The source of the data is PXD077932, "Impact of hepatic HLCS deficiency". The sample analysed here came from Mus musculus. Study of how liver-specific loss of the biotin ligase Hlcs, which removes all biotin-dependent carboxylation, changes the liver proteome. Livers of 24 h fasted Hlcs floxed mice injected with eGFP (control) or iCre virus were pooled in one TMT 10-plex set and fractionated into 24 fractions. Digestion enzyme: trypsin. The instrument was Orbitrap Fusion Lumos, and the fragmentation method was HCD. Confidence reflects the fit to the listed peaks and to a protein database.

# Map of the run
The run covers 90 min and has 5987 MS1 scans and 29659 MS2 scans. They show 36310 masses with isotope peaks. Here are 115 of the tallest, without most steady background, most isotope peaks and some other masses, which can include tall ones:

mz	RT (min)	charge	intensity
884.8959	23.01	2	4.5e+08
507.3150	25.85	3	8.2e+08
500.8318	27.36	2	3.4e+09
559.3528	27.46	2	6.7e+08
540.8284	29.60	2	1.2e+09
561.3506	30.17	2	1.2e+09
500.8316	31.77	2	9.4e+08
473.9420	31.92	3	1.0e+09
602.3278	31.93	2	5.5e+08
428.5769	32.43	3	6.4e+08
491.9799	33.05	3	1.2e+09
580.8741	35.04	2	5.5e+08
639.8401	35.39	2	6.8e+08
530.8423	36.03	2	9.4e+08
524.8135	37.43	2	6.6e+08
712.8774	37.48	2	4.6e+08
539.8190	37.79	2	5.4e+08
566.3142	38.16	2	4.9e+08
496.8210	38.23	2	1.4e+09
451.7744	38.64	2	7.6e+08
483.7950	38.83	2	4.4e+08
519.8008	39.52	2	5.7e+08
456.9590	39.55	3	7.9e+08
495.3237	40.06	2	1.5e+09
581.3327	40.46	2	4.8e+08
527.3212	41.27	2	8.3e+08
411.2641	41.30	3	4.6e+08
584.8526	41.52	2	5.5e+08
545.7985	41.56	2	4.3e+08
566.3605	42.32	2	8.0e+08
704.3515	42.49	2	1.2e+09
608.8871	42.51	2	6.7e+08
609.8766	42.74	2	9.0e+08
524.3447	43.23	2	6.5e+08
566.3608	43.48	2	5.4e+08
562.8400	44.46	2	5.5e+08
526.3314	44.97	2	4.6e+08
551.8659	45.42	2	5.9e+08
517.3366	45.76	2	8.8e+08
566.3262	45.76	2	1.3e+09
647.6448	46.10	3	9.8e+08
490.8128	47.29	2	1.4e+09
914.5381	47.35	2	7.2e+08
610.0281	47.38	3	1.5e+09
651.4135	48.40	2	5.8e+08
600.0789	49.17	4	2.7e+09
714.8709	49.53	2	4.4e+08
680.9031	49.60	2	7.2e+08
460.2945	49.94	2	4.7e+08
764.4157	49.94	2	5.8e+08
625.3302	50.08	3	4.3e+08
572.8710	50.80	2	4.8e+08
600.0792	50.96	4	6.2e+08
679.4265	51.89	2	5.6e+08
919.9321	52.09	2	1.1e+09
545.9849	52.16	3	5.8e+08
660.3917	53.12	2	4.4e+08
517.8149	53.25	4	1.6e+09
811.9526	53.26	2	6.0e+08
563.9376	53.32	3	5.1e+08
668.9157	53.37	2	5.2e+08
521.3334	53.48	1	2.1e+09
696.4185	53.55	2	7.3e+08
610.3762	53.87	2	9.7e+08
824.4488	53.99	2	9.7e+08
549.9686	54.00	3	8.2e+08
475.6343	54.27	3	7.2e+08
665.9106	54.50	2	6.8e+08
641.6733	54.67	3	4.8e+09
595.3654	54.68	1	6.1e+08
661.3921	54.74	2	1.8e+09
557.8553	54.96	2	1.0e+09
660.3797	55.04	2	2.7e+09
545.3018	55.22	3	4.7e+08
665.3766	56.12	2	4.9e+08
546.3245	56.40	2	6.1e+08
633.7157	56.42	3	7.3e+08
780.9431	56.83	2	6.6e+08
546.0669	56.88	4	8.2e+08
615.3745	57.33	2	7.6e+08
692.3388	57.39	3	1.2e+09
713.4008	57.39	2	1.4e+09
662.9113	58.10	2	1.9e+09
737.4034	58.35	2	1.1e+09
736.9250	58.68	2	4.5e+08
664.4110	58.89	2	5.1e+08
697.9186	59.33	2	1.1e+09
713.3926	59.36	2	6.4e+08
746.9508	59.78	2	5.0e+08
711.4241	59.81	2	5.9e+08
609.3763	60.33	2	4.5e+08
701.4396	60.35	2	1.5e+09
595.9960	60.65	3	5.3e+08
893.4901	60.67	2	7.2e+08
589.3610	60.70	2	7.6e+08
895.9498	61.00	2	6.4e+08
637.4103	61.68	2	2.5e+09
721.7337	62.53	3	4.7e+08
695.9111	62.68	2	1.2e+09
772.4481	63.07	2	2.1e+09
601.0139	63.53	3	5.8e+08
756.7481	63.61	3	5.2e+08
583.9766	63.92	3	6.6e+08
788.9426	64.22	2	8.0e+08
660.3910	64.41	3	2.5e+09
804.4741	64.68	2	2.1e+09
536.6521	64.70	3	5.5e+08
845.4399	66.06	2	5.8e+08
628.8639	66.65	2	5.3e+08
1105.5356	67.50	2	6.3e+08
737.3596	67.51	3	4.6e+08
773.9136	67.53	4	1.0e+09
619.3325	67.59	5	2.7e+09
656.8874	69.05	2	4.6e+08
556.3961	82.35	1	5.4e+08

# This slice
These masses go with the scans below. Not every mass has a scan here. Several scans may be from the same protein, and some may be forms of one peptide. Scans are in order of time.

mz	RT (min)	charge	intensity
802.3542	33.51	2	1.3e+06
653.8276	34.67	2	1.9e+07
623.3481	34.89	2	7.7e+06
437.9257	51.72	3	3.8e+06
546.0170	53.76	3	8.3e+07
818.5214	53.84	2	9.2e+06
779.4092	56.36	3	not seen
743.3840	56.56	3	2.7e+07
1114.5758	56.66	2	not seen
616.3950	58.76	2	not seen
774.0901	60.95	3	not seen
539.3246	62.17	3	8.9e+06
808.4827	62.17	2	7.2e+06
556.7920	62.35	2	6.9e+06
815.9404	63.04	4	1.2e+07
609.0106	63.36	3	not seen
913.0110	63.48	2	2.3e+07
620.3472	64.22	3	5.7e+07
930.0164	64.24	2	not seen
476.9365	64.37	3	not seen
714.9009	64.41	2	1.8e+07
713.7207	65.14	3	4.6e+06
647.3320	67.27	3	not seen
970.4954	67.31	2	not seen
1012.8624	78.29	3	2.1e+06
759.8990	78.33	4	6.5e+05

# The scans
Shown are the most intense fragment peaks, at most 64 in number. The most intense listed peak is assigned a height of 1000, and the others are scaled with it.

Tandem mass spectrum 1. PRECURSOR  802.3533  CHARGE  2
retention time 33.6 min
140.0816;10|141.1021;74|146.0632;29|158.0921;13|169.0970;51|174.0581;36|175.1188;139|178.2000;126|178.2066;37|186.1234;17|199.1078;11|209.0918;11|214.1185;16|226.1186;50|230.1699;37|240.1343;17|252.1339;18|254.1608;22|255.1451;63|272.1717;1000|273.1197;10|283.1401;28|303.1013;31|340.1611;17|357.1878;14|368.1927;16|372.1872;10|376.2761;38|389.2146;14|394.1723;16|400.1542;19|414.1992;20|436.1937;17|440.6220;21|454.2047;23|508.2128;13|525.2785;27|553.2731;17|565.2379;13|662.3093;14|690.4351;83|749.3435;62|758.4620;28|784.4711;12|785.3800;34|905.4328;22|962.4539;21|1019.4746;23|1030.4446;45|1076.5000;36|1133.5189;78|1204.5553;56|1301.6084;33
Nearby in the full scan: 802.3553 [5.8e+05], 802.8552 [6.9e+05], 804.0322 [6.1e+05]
Putative peptide: (+42.01)-MEPAGGGGGVSSSTDPR
Reliability: 0.99
Protein: F-box only protein 22 (Fbxo22, Q78JE5)
Explained peaks:
175.12 y1
272.17 y2
662.31 y6
749.34 y7
905.43 y9
962.45 y10
1019.47 y11
1076.50 y12
1133.52 y13
1204.56 y14
1301.61 y15
174.06 b1
303.10 b2
400.15 b3
158.09 y1-NH3
254.16 y2-H2O
255.15 y2-NH3
146.06 a1
141.10 PA-CO internal
169.10 PA internal
214.12 GGV internal
226.12 PAG internal
283.14 PAGG internal
340.16 PAGGG internal

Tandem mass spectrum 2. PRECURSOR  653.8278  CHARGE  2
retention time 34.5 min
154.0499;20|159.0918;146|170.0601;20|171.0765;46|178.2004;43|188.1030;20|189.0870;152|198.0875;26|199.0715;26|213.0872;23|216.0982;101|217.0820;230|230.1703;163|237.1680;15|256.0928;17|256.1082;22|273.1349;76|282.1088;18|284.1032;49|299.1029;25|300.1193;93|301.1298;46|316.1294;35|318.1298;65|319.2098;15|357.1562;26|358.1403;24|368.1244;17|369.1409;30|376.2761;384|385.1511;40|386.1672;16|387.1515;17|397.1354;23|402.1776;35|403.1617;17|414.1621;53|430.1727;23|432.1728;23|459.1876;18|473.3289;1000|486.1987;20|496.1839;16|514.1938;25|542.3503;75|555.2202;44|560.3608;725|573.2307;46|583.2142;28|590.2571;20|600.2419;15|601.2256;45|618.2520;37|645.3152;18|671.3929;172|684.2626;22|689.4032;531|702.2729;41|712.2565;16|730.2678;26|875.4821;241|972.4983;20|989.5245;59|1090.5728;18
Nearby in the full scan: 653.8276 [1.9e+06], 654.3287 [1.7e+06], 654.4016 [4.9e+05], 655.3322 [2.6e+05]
Putative peptide: SETNWESPK(+229.16)
Reliability: 0.99
Protein: Protein LYRIC (Mtdh, Q80WJ7)
Explained peaks:
376.28 y1
473.33 y2
560.36 y3
689.40 y4
875.48 y5
989.52 y6
1090.57 y7
217.08 b2
318.13 b3
432.17 b4
618.25 b5
542.35 y3-H2O
671.39 y4-H2O
972.50 y6-NH3
199.07 b2-H2O
300.12 b3-H2O
414.16 b4-H2O
600.24 b5-H2O
601.23 b5-NH3
730.27 b6-NH3
189.09 a2
590.26 a5
645.32 precursor-NH3++
188.10 TN-CO internal
198.09 TN-H2O internal
216.10 TN internal
273.13 NW-CO internal
301.13 NW internal
316.13 WE internal
385.15 WES-H2O internal
402.18 TNW internal
403.16 WES internal
430.17 NWE internal
159.09 imm. W
230.17 whole tag

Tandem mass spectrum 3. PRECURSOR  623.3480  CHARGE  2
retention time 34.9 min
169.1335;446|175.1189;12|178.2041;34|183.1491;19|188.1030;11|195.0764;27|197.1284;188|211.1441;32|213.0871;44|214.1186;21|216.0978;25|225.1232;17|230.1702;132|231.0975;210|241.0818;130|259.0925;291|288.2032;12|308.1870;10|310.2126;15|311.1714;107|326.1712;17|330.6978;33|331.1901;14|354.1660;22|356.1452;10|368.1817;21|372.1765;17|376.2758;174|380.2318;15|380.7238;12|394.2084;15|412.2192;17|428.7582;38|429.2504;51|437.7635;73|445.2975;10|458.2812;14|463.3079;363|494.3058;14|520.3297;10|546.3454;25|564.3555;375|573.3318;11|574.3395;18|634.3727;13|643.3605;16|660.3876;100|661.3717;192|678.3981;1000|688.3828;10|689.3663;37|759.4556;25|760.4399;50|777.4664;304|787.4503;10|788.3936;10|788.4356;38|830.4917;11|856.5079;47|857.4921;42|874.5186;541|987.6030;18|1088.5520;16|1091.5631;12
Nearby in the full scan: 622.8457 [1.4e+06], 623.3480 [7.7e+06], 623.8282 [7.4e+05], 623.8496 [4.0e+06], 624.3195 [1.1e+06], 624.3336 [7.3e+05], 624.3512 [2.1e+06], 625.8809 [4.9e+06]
Putative peptide: EELPVNTSK(+229.16)
Reliability: 0.99
Protein: Protein LYRIC (Mtdh, Q80WJ7)
Explained peaks:
376.28 y1
463.31 y2
564.36 y3
678.40 y4
777.47 y5
874.52 y6
437.76 y6++
987.60 y7
494.31 y7++
259.09 b2
372.18 b3
445.30 y2-H2O
546.35 y3-H2O
660.39 y4-H2O
661.37 y4-NH3
330.70 y4-H2O++
331.19 y4-NH3++
759.46 y5-H2O
760.44 y5-NH3
380.23 y5-H2O++
380.72 y5-NH3++
856.51 y6-H2O
857.49 y6-NH3
428.76 y6-H2O++
429.25 y6-NH3++
241.08 b2-H2O
354.17 b3-H2O
231.10 a2
169.13 PV-CO internal
183.15 LP-CO internal
188.10 NT-CO internal
197.13 PV internal
211.14 LP internal
214.12 VN internal
216.10 NT internal
310.21 LPV internal
311.17 PVN internal
412.22 PVNT internal
230.17 whole tag

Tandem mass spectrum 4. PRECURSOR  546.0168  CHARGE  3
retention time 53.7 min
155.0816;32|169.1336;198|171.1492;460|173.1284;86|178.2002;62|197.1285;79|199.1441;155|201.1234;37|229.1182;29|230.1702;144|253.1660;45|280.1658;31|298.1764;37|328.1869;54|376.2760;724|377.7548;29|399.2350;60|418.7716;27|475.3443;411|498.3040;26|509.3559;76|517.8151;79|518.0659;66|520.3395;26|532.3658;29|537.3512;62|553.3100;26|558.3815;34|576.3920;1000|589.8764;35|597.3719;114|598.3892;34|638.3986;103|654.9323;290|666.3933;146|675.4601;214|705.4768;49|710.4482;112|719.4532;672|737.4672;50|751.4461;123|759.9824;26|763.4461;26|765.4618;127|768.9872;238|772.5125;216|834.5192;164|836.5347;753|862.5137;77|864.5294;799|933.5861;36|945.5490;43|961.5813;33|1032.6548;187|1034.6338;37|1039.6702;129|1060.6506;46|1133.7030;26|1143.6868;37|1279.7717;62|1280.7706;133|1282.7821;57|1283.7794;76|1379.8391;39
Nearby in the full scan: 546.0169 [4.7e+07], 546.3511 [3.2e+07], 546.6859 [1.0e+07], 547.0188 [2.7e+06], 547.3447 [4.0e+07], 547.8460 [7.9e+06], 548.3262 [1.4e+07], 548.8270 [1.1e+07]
Putative peptide: VVEIRPGLPVTVK(+229.16)
Reliability: 0.99
Protein: Peroxisomal sarcosine oxidase (Pipox, Q9D826)
Explained peaks:
376.28 y1
475.34 y2
576.39 y3
675.46 y4
772.51 y5
1039.67 y8
520.34 y8++
598.39 y9++
654.93 y10++
719.45 y11++
768.99 y12++
199.14 b2
328.19 b3
597.37 b5
751.45 b7
864.53 b8
961.58 b9
1060.65 b10
558.38 y3-H2O
377.75 y5-H2O++
589.88 y9-NH3++
710.45 y11-H2O++
759.98 y12-H2O++
1143.69 b11-H2O
171.15 a2
836.53 a8
933.59 a9
1032.65 a10
155.08 PG internal
169.13 PV-CO internal
173.13 VT-CO internal
197.13 PV internal
201.12 VT internal
229.12 VE internal
280.17 PVT-H2O internal
298.18 PVT internal
399.24 EIR internal
498.30 VEIR internal
230.17 whole tag

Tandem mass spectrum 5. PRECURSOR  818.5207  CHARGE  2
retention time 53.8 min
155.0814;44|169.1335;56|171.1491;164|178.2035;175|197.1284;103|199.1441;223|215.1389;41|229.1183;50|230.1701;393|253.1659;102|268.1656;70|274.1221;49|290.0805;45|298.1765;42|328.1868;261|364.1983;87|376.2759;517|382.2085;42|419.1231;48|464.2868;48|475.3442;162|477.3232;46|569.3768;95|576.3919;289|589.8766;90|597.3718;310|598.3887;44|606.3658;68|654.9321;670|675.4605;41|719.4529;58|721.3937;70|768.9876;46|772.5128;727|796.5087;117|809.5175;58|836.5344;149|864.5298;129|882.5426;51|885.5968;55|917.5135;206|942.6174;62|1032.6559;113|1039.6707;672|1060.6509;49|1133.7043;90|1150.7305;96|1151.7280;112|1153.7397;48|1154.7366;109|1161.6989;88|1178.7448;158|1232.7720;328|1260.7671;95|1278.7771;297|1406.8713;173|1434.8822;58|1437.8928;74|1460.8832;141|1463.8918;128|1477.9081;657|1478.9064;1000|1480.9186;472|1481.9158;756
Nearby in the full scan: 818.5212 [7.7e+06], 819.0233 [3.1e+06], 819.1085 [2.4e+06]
The same neutral mass as scan 4, at another charge and at about the same time. Recurring here: that scan's y3, y4, y5, y8, y9++, y10++, y11++ and y12++.
Putative peptide: VVEIRPGLPVTVK(+229.16)
Reliability: 0.99
Protein: Peroxisomal sarcosine oxidase (Pipox, Q9D826)
Explained peaks:
376.28 y1
475.34 y2
576.39 y3
675.46 y4
772.51 y5
885.60 y6
942.62 y7
1039.67 y8
598.39 y9++
654.93 y10++
1437.89 y11
719.45 y11++
768.99 y12++
199.14 b2
328.19 b3
597.37 b5
864.53 b8
1060.65 b10
1161.70 b11
1260.77 b12
1178.74 y9-NH3
589.88 y9-NH3++
171.15 a2
569.38 a5
836.53 a8
1032.66 a10
1133.70 a11
1232.77 a12
809.52 precursor-H2O++
155.08 PG internal
169.13 PV-CO internal
197.13 PV internal
229.12 VE internal
268.17 PGL internal
298.18 PVT internal
464.29 PGLPV internal
230.17 whole tag

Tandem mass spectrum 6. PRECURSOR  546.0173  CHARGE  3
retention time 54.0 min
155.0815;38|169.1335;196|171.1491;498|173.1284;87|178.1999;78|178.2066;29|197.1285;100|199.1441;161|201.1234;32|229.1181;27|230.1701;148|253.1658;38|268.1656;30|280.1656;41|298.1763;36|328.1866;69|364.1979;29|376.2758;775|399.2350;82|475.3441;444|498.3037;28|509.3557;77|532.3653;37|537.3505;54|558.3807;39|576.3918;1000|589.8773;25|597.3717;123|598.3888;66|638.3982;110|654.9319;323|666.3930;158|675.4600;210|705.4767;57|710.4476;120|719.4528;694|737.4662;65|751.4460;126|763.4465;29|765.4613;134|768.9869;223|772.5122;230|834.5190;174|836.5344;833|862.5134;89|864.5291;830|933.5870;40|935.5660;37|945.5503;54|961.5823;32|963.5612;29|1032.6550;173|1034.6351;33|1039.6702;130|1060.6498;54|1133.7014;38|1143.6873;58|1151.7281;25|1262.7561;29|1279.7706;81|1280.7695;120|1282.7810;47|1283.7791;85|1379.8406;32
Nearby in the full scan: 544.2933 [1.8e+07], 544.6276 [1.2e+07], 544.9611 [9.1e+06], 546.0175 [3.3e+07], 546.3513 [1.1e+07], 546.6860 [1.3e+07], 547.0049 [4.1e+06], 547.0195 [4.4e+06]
The same precursor as scan 4 and at about the same time. Recurring here: that scan's y3, y4, y5, y8, y9++, y10++, y11++ and y12++.
Putative peptide: VVEIRPGLPVTVK(+229.16)
Reliability: 0.99
Protein: Peroxisomal sarcosine oxidase (Pipox, Q9D826)
Explained peaks:
376.28 y1
475.34 y2
576.39 y3
675.46 y4
772.51 y5
1039.67 y8
598.39 y9++
654.93 y10++
719.45 y11++
768.99 y12++
199.14 b2
328.19 b3
597.37 b5
751.45 b7
864.53 b8
961.58 b9
1060.65 b10
558.38 y3-H2O
589.88 y9-NH3++
710.45 y11-H2O++
1143.69 b11-H2O
171.15 a2
836.53 a8
933.59 a9
1032.66 a10
155.08 PG internal
169.13 PV-CO internal
173.13 VT-CO internal
197.13 PV internal
201.12 VT internal
229.12 VE internal
268.17 PGL internal
280.17 PVT-H2O internal
298.18 PVT internal
399.24 EIR internal
498.30 VEIR internal
230.17 whole tag

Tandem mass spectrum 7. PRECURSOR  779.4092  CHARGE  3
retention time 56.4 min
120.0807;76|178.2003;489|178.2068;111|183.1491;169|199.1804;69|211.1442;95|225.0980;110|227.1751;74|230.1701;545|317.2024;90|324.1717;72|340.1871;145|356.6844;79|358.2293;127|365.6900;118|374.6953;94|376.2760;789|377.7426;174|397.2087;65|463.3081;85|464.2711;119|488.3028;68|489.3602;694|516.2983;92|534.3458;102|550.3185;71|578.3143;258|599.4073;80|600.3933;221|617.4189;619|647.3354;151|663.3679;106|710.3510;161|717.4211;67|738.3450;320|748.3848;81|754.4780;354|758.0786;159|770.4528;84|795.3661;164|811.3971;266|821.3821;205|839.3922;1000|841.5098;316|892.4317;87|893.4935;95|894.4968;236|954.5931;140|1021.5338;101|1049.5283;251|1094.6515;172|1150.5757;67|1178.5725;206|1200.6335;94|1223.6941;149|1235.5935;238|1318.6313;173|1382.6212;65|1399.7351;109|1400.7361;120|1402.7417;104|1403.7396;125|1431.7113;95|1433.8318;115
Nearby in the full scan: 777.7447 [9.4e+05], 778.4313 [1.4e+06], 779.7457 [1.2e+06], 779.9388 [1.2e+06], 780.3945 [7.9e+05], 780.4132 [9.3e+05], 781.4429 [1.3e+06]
Putative peptide: (+229.16)-SFNC(+57.02)TPIEGM(+15.99)LSHQLK(+229.16)
Reliability: 0.99
Protein: Proliferation-associated protein 2G4 (Pa2g4, P50580)
Explained peaks:
376.28 y1
489.36 y2
617.42 y3
754.48 y4
377.74 y4++
841.51 y5
954.59 y6
317.20 b1
464.27 b2
578.31 b3
738.35 b4
839.39 b5
1049.53 b7
1178.57 b8
1235.59 b9
1382.62 b10
599.41 y3-H2O
600.39 y3-NH3
1094.65 y8-CH4SO
1223.69 y9-CH4SO
1433.83 y11-CH4SO
821.38 b5-H2O
1318.63 b10-CH4SO
1431.71 b11-CH4SO
550.32 a3
710.35 a4
811.40 a5
1021.53 a7
1150.58 a8
758.08 precursor-CH4SO+++
183.15 PI-CO internal
211.14 PI internal
225.10 SH internal
340.19 PIE internal
397.21 PIEG internal
120.08 imm. F
230.17 whole tag

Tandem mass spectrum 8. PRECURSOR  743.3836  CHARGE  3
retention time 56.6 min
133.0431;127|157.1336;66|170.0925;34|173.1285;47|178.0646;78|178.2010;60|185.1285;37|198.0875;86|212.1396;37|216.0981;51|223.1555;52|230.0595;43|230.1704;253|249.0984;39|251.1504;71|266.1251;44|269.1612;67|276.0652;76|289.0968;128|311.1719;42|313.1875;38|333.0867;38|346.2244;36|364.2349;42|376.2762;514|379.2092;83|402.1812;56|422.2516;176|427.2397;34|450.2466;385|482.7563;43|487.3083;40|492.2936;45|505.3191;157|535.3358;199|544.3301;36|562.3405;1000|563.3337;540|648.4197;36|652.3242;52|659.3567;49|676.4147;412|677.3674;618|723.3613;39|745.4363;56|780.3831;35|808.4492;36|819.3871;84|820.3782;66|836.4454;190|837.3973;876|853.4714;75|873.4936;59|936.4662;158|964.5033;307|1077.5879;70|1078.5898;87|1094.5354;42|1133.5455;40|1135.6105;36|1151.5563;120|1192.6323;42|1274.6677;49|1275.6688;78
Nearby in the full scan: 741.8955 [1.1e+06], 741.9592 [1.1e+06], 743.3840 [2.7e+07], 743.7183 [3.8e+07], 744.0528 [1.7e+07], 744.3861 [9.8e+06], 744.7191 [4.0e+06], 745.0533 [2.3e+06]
Putative peptide: ALQHIIC(+57.02)QLGGTVC(+57.02)DGEK(+229.16)
Reliability: 0.99
Protein: Peroxisomal sarcosine oxidase (Pipox, Q9D826)
Explained peaks:
376.28 y1
505.32 y2
562.34 y3
677.37 y4
837.40 y5
936.47 y6
1094.54 y8
1151.56 y9
185.13 b2
313.19 b3
450.25 b4
563.33 b5
676.41 b6
836.45 b7
964.50 b8
482.76 b8++
1077.59 b9
487.31 y2-H2O
544.33 y3-H2O
659.36 y4-H2O
819.39 y5-H2O
820.38 y5-NH3
1133.55 y9-H2O
1274.67 b12-H2O
157.13 a2
422.25 a4
535.34 a5
648.42 a6
808.45 a7
198.09 GGT-H2O internal
216.10 GGT internal
223.16 HI-CO internal
251.15 HI internal
266.13 QH internal
276.07 C(+57.02)D internal
289.10 C(+57.02)Q internal
333.09 C(+57.02)DG internal
364.23 HII internal
379.21 LQH internal
402.18 IC(+57.02)Q internal
492.29 LQHI internal
133.04 imm. C(cam)
230.17 whole tag
1078.59 b9 13C

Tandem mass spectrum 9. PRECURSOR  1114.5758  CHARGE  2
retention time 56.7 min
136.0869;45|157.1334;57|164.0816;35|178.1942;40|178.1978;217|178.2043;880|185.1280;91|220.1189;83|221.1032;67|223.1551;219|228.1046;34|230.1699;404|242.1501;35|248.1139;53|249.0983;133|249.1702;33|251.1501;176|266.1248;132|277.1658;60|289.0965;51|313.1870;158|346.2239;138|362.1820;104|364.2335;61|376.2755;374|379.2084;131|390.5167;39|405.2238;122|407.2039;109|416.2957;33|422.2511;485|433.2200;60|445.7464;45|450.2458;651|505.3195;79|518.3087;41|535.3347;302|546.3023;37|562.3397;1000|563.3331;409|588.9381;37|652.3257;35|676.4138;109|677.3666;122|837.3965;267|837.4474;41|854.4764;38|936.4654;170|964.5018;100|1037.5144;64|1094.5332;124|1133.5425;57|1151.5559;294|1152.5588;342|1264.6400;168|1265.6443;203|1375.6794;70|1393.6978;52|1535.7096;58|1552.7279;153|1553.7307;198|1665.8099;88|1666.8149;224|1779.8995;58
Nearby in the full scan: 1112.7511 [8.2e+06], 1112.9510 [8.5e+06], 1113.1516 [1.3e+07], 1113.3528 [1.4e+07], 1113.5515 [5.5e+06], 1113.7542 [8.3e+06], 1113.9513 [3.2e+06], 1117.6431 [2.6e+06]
Same neutral mass as scan 8, at another charge and at about the same time. The peaks in common include scan 8's y1, y2, y3, y4, y5, y6, y8 and y9.
Putative peptide: ALQHIIC(+57.02)QLGGTVC(+57.02)DGEK(+229.16)
Reliability: 0.99
Protein: Peroxisomal sarcosine oxidase (Pipox, Q9D826)
Explained peaks:
376.28 y1
505.32 y2
562.34 y3
677.37 y4
837.40 y5
936.47 y6
1037.51 y7
1094.53 y8
1151.56 y9
1264.64 y10
1552.73 y12
1665.81 y13
185.13 b2
313.19 b3
450.25 b4
563.33 b5
676.41 b6
964.50 b8
1666.81 b15
1133.54 y9-H2O
1375.68 y11-NH3
1535.71 y12-NH3
433.22 b4-NH3
546.30 b5-NH3
157.13 a2
422.25 a4
535.33 a5
223.16 HI-CO internal
242.15 LQ internal
251.15 HI internal
266.12 QH internal
289.10 C(+57.02)Q internal
364.23 HII internal
379.21 LQH internal
230.17 whole tag
1152.56 y9 13C
1265.64 y10 13C
1553.73 y12 13C

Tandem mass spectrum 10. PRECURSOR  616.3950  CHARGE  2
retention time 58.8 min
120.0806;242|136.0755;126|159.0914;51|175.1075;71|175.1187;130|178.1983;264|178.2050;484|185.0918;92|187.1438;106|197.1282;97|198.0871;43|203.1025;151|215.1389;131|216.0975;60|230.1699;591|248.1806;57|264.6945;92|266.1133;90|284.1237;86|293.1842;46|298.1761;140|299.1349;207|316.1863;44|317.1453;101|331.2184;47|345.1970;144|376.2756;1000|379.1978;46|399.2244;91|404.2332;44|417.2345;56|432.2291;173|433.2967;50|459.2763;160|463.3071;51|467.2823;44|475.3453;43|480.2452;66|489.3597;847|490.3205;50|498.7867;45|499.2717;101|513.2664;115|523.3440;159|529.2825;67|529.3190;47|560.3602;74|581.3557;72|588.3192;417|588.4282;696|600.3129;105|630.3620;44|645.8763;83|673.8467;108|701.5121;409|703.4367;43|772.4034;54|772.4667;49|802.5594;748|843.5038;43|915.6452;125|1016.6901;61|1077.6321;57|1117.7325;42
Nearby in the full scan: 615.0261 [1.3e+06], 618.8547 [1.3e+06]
Putative peptide: none found

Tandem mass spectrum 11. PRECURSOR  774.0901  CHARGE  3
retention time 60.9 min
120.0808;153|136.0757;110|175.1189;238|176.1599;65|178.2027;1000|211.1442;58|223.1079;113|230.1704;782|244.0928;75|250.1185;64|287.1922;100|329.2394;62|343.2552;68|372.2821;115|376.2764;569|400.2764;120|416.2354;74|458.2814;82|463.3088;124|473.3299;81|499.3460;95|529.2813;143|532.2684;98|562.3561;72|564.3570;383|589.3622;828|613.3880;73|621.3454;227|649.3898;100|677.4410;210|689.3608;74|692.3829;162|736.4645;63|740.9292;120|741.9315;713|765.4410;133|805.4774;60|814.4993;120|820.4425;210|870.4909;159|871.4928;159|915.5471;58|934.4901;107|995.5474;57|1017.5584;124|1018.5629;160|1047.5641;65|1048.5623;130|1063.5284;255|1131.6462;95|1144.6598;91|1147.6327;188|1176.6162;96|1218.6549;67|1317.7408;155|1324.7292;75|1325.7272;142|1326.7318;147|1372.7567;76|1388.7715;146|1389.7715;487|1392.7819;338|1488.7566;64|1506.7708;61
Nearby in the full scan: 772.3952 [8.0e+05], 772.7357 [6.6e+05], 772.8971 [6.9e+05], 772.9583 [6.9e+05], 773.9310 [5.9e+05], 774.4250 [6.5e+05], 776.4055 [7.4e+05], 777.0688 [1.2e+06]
Putative peptide: (+229.16)-IYDAQNELSAATHLTSK(+229.16)
Reliability: 0.99
Protein: DCC-interacting protein 13-alpha (Appl1, Q8K3H0)
Explained peaks:
376.28 y1
463.31 y2
564.36 y3
677.44 y4
814.50 y5
915.55 y6
458.28 y6++
1144.66 y9
343.26 b1
621.35 b3
692.38 b4
820.44 b5
934.49 b6
1063.53 b7
1176.62 b8
1506.77 b12
1488.76 b12-H2O
136.08 imm. Y
230.17 whole tag
Probably mixed in: (+229.16)-GIVNEQFLLQR/2 at m/z 773.45, with y1 175.12, b2 400.28, b3 499.35, b4 613.39, b6 870.49, b7 1017.56, y8 1047.56

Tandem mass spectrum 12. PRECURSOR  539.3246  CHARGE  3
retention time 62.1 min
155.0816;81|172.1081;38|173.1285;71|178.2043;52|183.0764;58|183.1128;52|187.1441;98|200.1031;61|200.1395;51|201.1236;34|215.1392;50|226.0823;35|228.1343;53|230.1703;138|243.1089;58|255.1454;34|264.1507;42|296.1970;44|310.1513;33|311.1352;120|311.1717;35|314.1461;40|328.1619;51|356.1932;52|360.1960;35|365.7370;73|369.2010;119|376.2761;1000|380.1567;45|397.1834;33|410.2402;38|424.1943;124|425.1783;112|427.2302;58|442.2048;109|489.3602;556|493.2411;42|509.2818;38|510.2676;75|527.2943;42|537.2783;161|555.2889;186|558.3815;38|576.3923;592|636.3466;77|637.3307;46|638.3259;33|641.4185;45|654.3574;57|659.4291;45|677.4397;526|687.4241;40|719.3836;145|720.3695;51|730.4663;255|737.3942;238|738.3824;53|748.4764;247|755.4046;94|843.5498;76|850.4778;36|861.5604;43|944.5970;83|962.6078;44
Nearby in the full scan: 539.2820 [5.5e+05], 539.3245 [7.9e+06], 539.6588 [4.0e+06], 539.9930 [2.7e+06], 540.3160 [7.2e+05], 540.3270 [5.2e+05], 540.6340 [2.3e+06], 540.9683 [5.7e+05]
Putative peptide: QAQNIVTLATSIK(+229.16)
Reliability: 0.99
Protein: Citramalyl-CoA lyase, mitochondrial (Clybl, Q8R4N0)
Explained peaks:
376.28 y1
489.36 y2
576.39 y3
677.44 y4
748.48 y5
861.56 y6
962.61 y7
200.10 b2
328.16 b3
442.20 b4
555.29 b5
654.36 b6
755.40 b7
558.38 y3-H2O
659.43 y4-H2O
730.47 y5-H2O
365.74 y5-H2O++
843.55 y6-H2O
944.60 y7-H2O
183.08 b2-NH3
310.15 b3-H2O
311.14 b3-NH3
424.19 b4-H2O
425.18 b4-NH3
537.28 b5-H2O
636.35 b6-H2O
637.33 b6-NH3
737.39 b7-H2O
738.38 b7-NH3
850.48 b8-H2O
172.11 a2
527.29 a5
173.13 VT-CO internal
183.11 VT-H2O internal
187.14 TL-CO internal
200.14 NI-CO internal
201.12 VT internal
215.14 TL internal
228.13 NI internal
243.11 QN internal
314.15 AQN internal
356.19 QNI internal
427.23 AQNI internal
230.17 whole tag

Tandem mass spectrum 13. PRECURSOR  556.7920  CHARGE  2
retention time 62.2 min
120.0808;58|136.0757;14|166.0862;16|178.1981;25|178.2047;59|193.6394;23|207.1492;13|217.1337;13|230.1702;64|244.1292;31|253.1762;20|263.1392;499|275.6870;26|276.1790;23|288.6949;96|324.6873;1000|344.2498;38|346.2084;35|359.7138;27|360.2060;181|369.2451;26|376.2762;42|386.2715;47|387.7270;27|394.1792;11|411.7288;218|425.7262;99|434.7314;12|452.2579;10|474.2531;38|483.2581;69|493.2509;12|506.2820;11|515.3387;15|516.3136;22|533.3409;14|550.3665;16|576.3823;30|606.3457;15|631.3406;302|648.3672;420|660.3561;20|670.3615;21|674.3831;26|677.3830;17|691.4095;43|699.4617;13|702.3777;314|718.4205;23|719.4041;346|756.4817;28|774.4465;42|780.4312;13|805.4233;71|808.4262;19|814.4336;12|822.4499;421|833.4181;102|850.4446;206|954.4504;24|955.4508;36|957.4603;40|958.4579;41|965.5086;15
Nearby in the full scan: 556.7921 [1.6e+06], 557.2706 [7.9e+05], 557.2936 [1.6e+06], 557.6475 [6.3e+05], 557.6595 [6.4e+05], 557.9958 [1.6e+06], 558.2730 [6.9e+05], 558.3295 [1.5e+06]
Putative peptide: (+229.16)-RFDAMPF
Reliability: 0.99
Protein: Proliferation-associated protein 2G4 (Pa2g4, P50580)
Explained peaks:
166.09 y1
263.14 y2
394.18 y3
386.27 b1
533.34 b2
648.37 b3
719.40 b4
360.21 b4++
850.44 b5
425.73 b5++
474.25 b6++
516.31 b2-NH3
631.34 b3-NH3
702.38 b4-NH3
833.42 b5-NH3
691.41 a4
822.45 a5
120.08 imm. F
230.17 whole tag

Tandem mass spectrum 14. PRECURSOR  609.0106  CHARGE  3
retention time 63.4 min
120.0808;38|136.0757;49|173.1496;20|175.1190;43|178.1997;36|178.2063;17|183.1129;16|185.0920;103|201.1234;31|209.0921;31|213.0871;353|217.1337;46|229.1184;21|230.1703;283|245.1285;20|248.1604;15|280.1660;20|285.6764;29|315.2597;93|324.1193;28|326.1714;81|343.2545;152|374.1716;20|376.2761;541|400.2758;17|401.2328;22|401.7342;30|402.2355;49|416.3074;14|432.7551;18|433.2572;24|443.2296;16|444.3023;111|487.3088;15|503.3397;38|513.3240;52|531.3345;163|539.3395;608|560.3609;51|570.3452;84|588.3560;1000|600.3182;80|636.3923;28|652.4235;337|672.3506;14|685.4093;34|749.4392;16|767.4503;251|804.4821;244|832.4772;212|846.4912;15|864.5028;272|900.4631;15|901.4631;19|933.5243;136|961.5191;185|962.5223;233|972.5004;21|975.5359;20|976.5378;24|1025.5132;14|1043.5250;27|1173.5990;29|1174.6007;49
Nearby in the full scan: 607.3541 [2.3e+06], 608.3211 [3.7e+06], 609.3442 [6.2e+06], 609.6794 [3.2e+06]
Putative peptide: (+229.16)-ITSGPFEPDLYK(+229.16)
Reliability: 0.99
Protein: Proliferation-associated protein 2G4 (Pa2g4, P50580)
Explained peaks:
376.28 y1
539.34 y2
652.42 y3
767.45 y4
864.50 y5
432.76 y5++
343.25 b1
444.30 b2
531.33 b3
588.36 b4
685.41 b5
832.48 b6
961.52 b7
1173.60 b9
749.44 y4-H2O
846.49 y5-H2O
975.54 y6-H2O
513.32 b3-H2O
570.35 b4-H2O
315.26 a1
416.31 a2
503.34 a3
560.36 a4
804.48 a6
933.52 a7
185.09 PD-CO internal
201.12 DL-CO internal
213.09 PD internal
217.13 PF-CO internal
229.12 DL internal
245.13 PF internal
326.17 PDL internal
374.17 PFE internal
120.08 imm. F
136.08 imm. Y
230.17 whole tag
976.54 y6-H2O 13C

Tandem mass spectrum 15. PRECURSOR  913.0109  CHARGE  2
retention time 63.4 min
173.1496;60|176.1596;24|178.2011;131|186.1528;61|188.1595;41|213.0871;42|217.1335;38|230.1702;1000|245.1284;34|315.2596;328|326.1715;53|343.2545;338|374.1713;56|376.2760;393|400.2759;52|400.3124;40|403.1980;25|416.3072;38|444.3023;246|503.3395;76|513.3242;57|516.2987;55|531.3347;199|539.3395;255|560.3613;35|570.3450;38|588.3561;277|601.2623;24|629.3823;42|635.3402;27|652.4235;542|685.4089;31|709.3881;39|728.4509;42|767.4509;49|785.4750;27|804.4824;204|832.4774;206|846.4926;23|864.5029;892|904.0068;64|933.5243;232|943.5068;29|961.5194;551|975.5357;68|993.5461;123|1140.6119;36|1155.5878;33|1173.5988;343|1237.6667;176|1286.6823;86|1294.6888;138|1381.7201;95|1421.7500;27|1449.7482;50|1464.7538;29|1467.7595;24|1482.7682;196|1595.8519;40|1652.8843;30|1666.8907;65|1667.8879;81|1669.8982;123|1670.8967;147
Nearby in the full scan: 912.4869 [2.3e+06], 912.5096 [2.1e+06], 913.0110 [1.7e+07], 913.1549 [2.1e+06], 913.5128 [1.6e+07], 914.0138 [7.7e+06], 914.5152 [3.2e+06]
The same neutral mass as scan 14, at another charge and at about the same time. Recurring here: that scan's b6, b7, b9, y1, y2, y3, y4 and y5.
Putative peptide: (+229.16)-ITSGPFEPDLYK(+229.16)
Reliability: 0.99
Protein: Proliferation-associated protein 2G4 (Pa2g4, P50580)
Explained peaks:
376.28 y1
539.34 y2
652.42 y3
767.45 y4
864.50 y5
993.55 y6
1140.61 y7
1237.67 y8
1294.69 y9
1381.72 y10
1482.77 y11
343.25 b1
444.30 b2
531.33 b3
588.36 b4
685.41 b5
832.48 b6
961.52 b7
1173.60 b9
1286.68 b10
1449.75 b11
846.49 y5-H2O
975.54 y6-H2O
1464.75 y11-H2O
513.32 b3-H2O
570.35 b4-H2O
943.51 b7-H2O
1155.59 b9-H2O
315.26 a1
416.31 a2
503.34 a3
560.36 a4
804.48 a6
933.52 a7
1421.75 a11
904.01 precursor-H2O++
213.09 PD internal
217.13 PF-CO internal
245.13 PF internal
326.17 PDL internal
374.17 PFE internal
230.17 whole tag

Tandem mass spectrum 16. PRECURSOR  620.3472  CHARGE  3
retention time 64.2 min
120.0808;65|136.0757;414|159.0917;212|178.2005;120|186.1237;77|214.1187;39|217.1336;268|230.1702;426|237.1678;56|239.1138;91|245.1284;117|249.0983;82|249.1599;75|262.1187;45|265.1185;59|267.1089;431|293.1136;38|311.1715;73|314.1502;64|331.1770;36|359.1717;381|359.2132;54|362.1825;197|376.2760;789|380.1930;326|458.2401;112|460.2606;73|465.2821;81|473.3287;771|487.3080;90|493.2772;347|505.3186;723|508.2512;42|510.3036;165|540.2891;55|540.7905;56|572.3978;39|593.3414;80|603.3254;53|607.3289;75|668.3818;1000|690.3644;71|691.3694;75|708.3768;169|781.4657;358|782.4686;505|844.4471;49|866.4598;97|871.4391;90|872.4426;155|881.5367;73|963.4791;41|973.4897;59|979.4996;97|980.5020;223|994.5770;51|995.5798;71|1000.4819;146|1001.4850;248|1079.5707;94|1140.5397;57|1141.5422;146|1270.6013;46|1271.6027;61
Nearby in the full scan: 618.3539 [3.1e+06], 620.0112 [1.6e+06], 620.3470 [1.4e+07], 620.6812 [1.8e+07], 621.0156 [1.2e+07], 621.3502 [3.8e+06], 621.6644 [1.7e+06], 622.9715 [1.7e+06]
Putative peptide: HELLQPFNVLYEK(+229.16)
Reliability: 0.99
Protein: Proliferation-associated protein 2G4 (Pa2g4, P50580)
Explained peaks:
376.28 y1
505.32 y2
668.38 y3
781.47 y4
994.58 y6
267.11 b2
380.19 b3
493.28 b4
311.17 b5++
979.50 b8
487.31 y2-H2O
249.10 b2-H2O
362.18 b3-H2O
603.33 b5-H2O
239.11 a2
465.28 a4
186.12 NV-CO internal
214.12 NV internal
217.13 PF-CO internal
245.13 PF internal
262.12 FN internal
265.12 YE-CO internal
293.11 YE internal
359.17 PFN internal
458.24 PFNV internal
120.08 imm. F
136.08 imm. Y
230.17 whole tag

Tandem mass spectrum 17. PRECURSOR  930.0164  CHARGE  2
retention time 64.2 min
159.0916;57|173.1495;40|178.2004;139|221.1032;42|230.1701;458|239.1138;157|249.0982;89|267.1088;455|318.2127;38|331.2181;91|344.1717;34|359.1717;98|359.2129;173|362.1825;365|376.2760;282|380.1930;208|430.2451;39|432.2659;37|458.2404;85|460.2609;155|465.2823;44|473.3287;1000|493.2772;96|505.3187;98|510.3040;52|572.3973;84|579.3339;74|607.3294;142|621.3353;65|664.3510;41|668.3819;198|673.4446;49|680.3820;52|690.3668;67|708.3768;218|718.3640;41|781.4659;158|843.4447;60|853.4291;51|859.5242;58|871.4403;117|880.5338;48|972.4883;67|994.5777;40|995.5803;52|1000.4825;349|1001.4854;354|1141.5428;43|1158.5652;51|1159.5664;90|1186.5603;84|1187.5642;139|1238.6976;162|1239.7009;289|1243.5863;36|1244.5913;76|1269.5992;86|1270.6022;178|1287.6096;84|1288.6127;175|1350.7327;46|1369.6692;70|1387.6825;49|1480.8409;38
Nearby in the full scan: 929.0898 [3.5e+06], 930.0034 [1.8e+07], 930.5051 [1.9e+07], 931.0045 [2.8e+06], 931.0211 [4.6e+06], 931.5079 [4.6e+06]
Same neutral mass as scan 16, at another charge and at about the same time. Recurring here: that scan's b2, b3, b4, y1, y2, y3, y4 and y6.
Putative peptide: HELLQPFNVLYEK(+229.16)
Reliability: 0.99
Protein: Proliferation-associated protein 2G4 (Pa2g4, P50580)
Explained peaks:
376.28 y1
505.32 y2
668.38 y3
781.47 y4
880.53 y5
994.58 y6
1238.70 y8
267.11 b2
380.19 b3
493.28 b4
621.34 b5
249.10 b2-H2O
362.18 b3-H2O
239.11 a2
465.28 a4
359.17 PFN internal
458.24 PFNV internal
230.17 whole tag

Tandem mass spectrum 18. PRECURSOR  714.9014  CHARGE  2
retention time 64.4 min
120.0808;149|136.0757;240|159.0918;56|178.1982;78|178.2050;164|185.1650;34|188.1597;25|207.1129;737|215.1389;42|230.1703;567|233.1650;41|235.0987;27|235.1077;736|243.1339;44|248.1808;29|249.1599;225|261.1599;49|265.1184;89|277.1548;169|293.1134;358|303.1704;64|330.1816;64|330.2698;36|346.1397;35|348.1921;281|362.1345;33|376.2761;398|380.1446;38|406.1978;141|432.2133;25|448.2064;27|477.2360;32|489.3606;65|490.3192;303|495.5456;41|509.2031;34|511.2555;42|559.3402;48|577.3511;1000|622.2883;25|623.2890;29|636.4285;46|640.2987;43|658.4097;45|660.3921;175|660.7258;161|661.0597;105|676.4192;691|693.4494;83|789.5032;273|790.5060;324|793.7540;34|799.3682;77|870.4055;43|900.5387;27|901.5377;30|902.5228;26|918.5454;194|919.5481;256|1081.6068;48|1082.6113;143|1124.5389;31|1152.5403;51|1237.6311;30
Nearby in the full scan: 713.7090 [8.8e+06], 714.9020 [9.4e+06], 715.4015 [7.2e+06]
Putative peptide: SFLYEIVSNK(+229.16)
Reliability: 0.99
Protein: Deoxynucleoside triphosphate triphosphohydrolase SAMHD1 (Samhd1, Q60710)
Explained peaks:
376.28 y1
490.32 y2
577.35 y3
676.42 y4
789.50 y5
918.55 y6
1081.61 y7
235.11 b2
348.19 b3
511.26 b4
640.30 b5
559.34 y3-H2O
658.41 y4-H2O
900.54 y6-H2O
330.18 b3-H2O
622.29 b5-H2O
207.11 a2
215.14 EI-CO internal
233.17 FL-CO internal
243.13 EI internal
249.16 LY-CO internal
261.16 FL internal
265.12 YE-CO internal
277.15 LY internal
293.11 YE internal
406.20 LYE internal
120.08 imm. F
136.08 imm. Y
230.17 whole tag
901.54 y6-H2O 13C

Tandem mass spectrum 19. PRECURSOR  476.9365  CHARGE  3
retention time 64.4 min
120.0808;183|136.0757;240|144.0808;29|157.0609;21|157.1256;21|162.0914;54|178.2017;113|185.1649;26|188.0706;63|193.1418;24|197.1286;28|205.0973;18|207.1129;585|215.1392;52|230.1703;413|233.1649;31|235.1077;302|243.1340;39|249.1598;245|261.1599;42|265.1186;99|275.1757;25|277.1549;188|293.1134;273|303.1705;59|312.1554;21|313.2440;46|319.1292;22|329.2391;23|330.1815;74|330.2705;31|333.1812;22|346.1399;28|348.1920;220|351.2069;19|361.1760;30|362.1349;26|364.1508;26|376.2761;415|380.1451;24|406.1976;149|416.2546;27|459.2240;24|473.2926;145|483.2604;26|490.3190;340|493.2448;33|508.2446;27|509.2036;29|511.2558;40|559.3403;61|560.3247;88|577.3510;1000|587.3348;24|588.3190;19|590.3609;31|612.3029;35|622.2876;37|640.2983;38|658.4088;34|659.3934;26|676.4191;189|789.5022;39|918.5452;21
The same neutral mass as scan 18, in a different charge state and at about the same time. Shared peaks include that scan's b4, b5, y1, y2, y3, y4, y5 and y6.
Putative peptide: SFLYEIVSNK(+229.16)
Reliability: 0.99
Protein: Deoxynucleoside triphosphate triphosphohydrolase SAMHD1 (Samhd1, Q60710)
Explained peaks:
376.28 y1
490.32 y2
577.35 y3
676.42 y4
789.50 y5
918.55 y6
235.11 b2
348.19 b3
511.26 b4
640.30 b5
473.29 y2-NH3
559.34 y3-H2O
560.32 y3-NH3
658.41 y4-H2O
659.39 y4-NH3
330.18 b3-H2O
493.24 b4-H2O
622.29 b5-H2O
207.11 a2
483.26 a4
612.30 a5
215.14 EI-CO internal
233.16 FL-CO internal
243.13 EI internal
249.16 LY-CO internal
261.16 FL internal
265.12 YE-CO internal
277.15 LY internal
293.11 YE internal
406.20 LYE internal
120.08 imm. F
136.08 imm. Y
230.17 whole tag

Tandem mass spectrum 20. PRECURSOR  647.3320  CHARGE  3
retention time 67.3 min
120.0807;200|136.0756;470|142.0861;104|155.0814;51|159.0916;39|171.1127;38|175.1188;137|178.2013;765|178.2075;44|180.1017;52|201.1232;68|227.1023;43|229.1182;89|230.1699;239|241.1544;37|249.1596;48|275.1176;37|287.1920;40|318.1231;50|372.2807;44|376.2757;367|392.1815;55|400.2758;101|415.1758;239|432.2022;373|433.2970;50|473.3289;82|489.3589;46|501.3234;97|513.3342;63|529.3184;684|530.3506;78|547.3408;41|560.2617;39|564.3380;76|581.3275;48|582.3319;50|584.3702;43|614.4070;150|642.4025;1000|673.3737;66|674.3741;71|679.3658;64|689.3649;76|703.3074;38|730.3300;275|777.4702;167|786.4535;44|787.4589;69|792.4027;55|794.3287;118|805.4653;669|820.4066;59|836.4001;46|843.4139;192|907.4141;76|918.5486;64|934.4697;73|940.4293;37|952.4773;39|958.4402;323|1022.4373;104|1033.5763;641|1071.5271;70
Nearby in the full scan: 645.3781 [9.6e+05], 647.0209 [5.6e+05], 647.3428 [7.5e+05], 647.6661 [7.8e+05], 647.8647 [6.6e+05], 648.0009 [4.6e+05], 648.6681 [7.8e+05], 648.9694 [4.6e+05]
Putative peptide: (+229.16)-GLELYLDLM(+15.99)SQPC(+57.02)R
Reliability: 0.99
Protein: Glutathione S-transferase theta-3 (Gstt3, Q99L20)
Explained peaks:
175.12 y1
432.20 y3
560.26 y4
794.33 y6
907.41 y7
1022.44 y8
287.19 b1
400.28 b2
529.32 b3
642.40 b4
805.47 b5
918.55 b6
1033.58 b7
318.12 y2-NH3
415.18 y3-NH3
730.33 y6-CH4SO
843.41 y7-CH4SO
958.44 y8-CH4SO
1071.53 y9-CH4SO
787.46 b5-H2O
372.28 a2
501.32 a3
614.41 a4
777.47 a5
201.12 LD-CO internal
229.12 LD internal
392.18 YLD internal
136.08 imm. Y
230.17 whole tag

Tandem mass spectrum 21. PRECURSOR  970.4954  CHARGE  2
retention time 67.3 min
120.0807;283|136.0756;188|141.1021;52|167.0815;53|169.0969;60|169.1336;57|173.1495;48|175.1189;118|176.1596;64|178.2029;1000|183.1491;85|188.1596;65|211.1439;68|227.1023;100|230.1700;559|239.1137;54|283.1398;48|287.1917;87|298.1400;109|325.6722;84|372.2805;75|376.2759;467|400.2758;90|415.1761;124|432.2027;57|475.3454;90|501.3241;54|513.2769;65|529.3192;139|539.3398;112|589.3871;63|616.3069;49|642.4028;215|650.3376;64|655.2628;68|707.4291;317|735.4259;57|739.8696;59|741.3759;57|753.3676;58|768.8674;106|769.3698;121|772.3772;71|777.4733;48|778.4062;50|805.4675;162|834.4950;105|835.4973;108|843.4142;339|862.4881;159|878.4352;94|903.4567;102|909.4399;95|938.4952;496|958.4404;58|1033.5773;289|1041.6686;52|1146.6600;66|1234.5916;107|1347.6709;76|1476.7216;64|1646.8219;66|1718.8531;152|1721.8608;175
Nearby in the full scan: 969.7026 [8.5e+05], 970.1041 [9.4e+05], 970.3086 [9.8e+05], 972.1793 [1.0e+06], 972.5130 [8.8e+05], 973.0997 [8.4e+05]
The same neutral mass as scan 20, at another charge and at about the same time. Recurring here: scan 20's b1, b2, b3, b4, b5, b7, y1 and y3.
Putative peptide: (+229.16)-GLELYLDLM(+15.99)SQPC(+57.02)R
Reliability: 0.99
Protein: Glutathione S-transferase theta-3 (Gstt3, Q99L20)
Explained peaks:
175.12 y1
432.20 y3
287.19 b1
400.28 b2
529.32 b3
642.40 b4
805.47 b5
1033.58 b7
1146.66 b8
415.18 y3-NH3
843.41 y7-CH4SO
958.44 y8-CH4SO
1234.59 y10-CH4SO
1347.67 y11-CH4SO
1476.72 y12-CH4SO
372.28 a2
501.32 a3
777.47 a5
938.50 precursor-CH4SO++
136.08 imm. Y
230.17 whole tag

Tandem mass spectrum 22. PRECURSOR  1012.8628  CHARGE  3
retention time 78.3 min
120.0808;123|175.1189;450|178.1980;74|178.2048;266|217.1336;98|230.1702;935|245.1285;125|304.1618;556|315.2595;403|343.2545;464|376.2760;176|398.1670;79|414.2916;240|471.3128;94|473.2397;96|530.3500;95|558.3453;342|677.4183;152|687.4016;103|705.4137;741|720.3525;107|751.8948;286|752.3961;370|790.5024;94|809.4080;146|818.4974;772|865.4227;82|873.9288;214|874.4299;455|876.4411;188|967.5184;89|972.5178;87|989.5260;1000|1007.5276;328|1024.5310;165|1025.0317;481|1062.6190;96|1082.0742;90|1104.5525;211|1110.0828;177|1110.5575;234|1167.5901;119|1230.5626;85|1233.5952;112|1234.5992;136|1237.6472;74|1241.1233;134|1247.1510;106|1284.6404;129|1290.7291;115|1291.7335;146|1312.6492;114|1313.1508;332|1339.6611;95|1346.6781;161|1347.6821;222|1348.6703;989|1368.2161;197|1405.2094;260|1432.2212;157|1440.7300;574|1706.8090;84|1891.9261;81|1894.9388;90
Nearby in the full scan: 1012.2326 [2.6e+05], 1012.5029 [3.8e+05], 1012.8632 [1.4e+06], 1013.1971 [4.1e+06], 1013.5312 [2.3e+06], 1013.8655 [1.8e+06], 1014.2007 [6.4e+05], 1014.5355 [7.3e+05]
Putative peptide: (+229.16)-IAGSFLPFLDEDRLEDLGVSSLEER
Reliability: 0.99
Protein: Deoxynucleoside triphosphate triphosphohydrolase SAMHD1 (Samhd1, Q60710)
Explained peaks:
175.12 y1
304.16 y2
720.35 y6
876.44 y8
989.53 y9
1104.55 y10
1233.60 y11
1346.68 y12
751.89 y13++
809.41 y14++
873.93 y15++
343.25 b1
414.29 b2
471.31 b3
558.35 b4
705.41 b5
818.50 b6
1062.62 b8
1290.73 b10
1024.53 b16++
865.42 y15-NH3++
687.40 b5-H2O
1237.65 b21-NH3++
315.26 a1
530.35 a4
677.42 a5
790.50 a6
217.13 PF-CO internal
245.13 PF internal
473.24 PFLD internal
120.08 imm. F
230.17 whole tag
752.40 y13++ 13C
1234.60 y11 13C
1291.73 b10 13C
1347.68 y12 13C

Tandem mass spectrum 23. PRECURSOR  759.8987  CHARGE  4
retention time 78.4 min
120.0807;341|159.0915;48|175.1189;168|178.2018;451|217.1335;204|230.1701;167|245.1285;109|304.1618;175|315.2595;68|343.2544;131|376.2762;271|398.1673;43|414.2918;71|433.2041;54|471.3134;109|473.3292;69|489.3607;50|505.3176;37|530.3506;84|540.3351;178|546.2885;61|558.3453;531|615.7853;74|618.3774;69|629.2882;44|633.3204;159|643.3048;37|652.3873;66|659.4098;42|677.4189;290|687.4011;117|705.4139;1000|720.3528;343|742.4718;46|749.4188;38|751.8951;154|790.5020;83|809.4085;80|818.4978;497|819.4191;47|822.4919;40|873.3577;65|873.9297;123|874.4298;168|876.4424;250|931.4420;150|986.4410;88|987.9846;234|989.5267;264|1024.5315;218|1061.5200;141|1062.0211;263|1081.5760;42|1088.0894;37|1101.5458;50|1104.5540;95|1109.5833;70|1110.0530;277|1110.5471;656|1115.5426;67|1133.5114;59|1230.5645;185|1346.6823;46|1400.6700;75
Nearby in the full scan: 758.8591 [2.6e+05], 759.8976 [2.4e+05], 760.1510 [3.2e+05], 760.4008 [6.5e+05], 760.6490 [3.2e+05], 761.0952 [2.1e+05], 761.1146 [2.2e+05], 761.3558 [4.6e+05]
The same neutral mass as scan 22, in a different charge state and at about the same time. Recurring here: that scan's y6, y8, y9, y10, y12, y13++, y14++ and y15++.
Putative peptide: (+229.16)-IAGSFLPFLDEDRLEDLGVSSLEER
Reliability: 0.99
Protein: Deoxynucleoside triphosphate triphosphohydrolase SAMHD1 (Samhd1, Q60710)
Explained peaks:
175.12 y1
304.16 y2
433.20 y3
546.29 y4
633.32 y5
720.35 y6
819.42 y7
876.44 y8
989.53 y9
1104.55 y10
1346.68 y12
751.90 y13++
809.41 y14++
873.93 y15++
931.44 y16++
987.98 y17++
1061.52 y18++
1110.05 y19++
343.25 b1
414.29 b2
471.31 b3
558.35 b4
705.41 b5
818.50 b6
1024.53 b16++
1109.58 b18++
540.34 b4-H2O
687.40 b5-H2O
315.26 a1
530.35 a4
677.42 a5
790.50 a6
217.13 PF-CO internal
245.13 PF internal
120.08 imm. F
230.17 whole tag
874.43 y15++ 13C
1062.02 y18++ 13C
1110.55 y19++ 13C

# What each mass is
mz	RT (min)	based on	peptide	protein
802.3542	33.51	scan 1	(+42.01)-MEPAGGGGGVSSSTDPR	Fbxo22
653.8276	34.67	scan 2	SETNWESPK(+229.16)	Mtdh
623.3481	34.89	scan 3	EELPVNTSK(+229.16)	Mtdh
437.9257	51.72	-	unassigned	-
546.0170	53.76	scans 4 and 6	VVEIRPGLPVTVK(+229.16)	Pipox
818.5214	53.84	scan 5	VVEIRPGLPVTVK(+229.16)	Pipox
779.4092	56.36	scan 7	(+229.16)-SFNC(+57.02)TPIEGM(+15.99)LSHQLK(+229.16)	Pa2g4
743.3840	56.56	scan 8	ALQHIIC(+57.02)QLGGTVC(+57.02)DGEK(+229.16)	Pipox
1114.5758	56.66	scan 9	ALQHIIC(+57.02)QLGGTVC(+57.02)DGEK(+229.16)	Pipox
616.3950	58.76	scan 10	unassigned	-
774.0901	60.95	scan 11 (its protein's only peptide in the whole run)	(+229.16)-IYDAQNELSAATHLTSK(+229.16)	Appl1 (rests on one peptide)
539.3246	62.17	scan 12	QAQNIVTLATSIK(+229.16)	Clybl
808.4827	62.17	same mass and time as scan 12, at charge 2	QAQNIVTLATSIK(+229.16)	Clybl
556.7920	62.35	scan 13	(+229.16)-RFDAMPF	Pa2g4
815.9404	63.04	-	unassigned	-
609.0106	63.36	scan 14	(+229.16)-ITSGPFEPDLYK(+229.16)	Pa2g4
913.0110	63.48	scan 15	(+229.16)-ITSGPFEPDLYK(+229.16)	Pa2g4
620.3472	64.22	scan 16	HELLQPFNVLYEK(+229.16)	Pa2g4
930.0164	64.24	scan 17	HELLQPFNVLYEK(+229.16)	Pa2g4
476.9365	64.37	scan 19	SFLYEIVSNK(+229.16)	Samhd1
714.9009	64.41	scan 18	SFLYEIVSNK(+229.16)	Samhd1
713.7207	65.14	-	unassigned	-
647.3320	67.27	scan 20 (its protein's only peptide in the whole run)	(+229.16)-GLELYLDLM(+15.99)SQPC(+57.02)R	Gstt3 (rests on one peptide)
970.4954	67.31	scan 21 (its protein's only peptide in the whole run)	(+229.16)-GLELYLDLM(+15.99)SQPC(+57.02)R	Gstt3 (rests on one peptide)
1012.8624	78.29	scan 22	(+229.16)-IAGSFLPFLDEDRLEDLGVSSLEER	Samhd1
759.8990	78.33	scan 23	(+229.16)-IAGSFLPFLDEDRLEDLGVSSLEER	Samhd1

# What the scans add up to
- Scans 2 and 3: 2 peptides of Protein LYRIC (Mtdh, Q80WJ7). These scans cover residues 468-476 and 559-567 of its 579 residues.
- Scans 4, 5, 6, 8 and 9: 2 peptides of Peroxisomal sarcosine oxidase (Pipox, Q9D826). These scans cover residues 157-187 of its 390 residues.
- Scans 7, 13, 14, 15, 16 and 17: 4 peptides of Proliferation-associated protein 2G4 (Pa2g4, P50580). These scans cover residues 176-191, 272-278, 299-311 and 333-344 of its 394 residues.
- Scans 18, 19, 22 and 23: 2 peptides of Deoxynucleoside triphosphate triphosphohydrolase SAMHD1 (Samhd1, Q60710). These scans cover residues 105-129 and 327-336 of its 658 residues.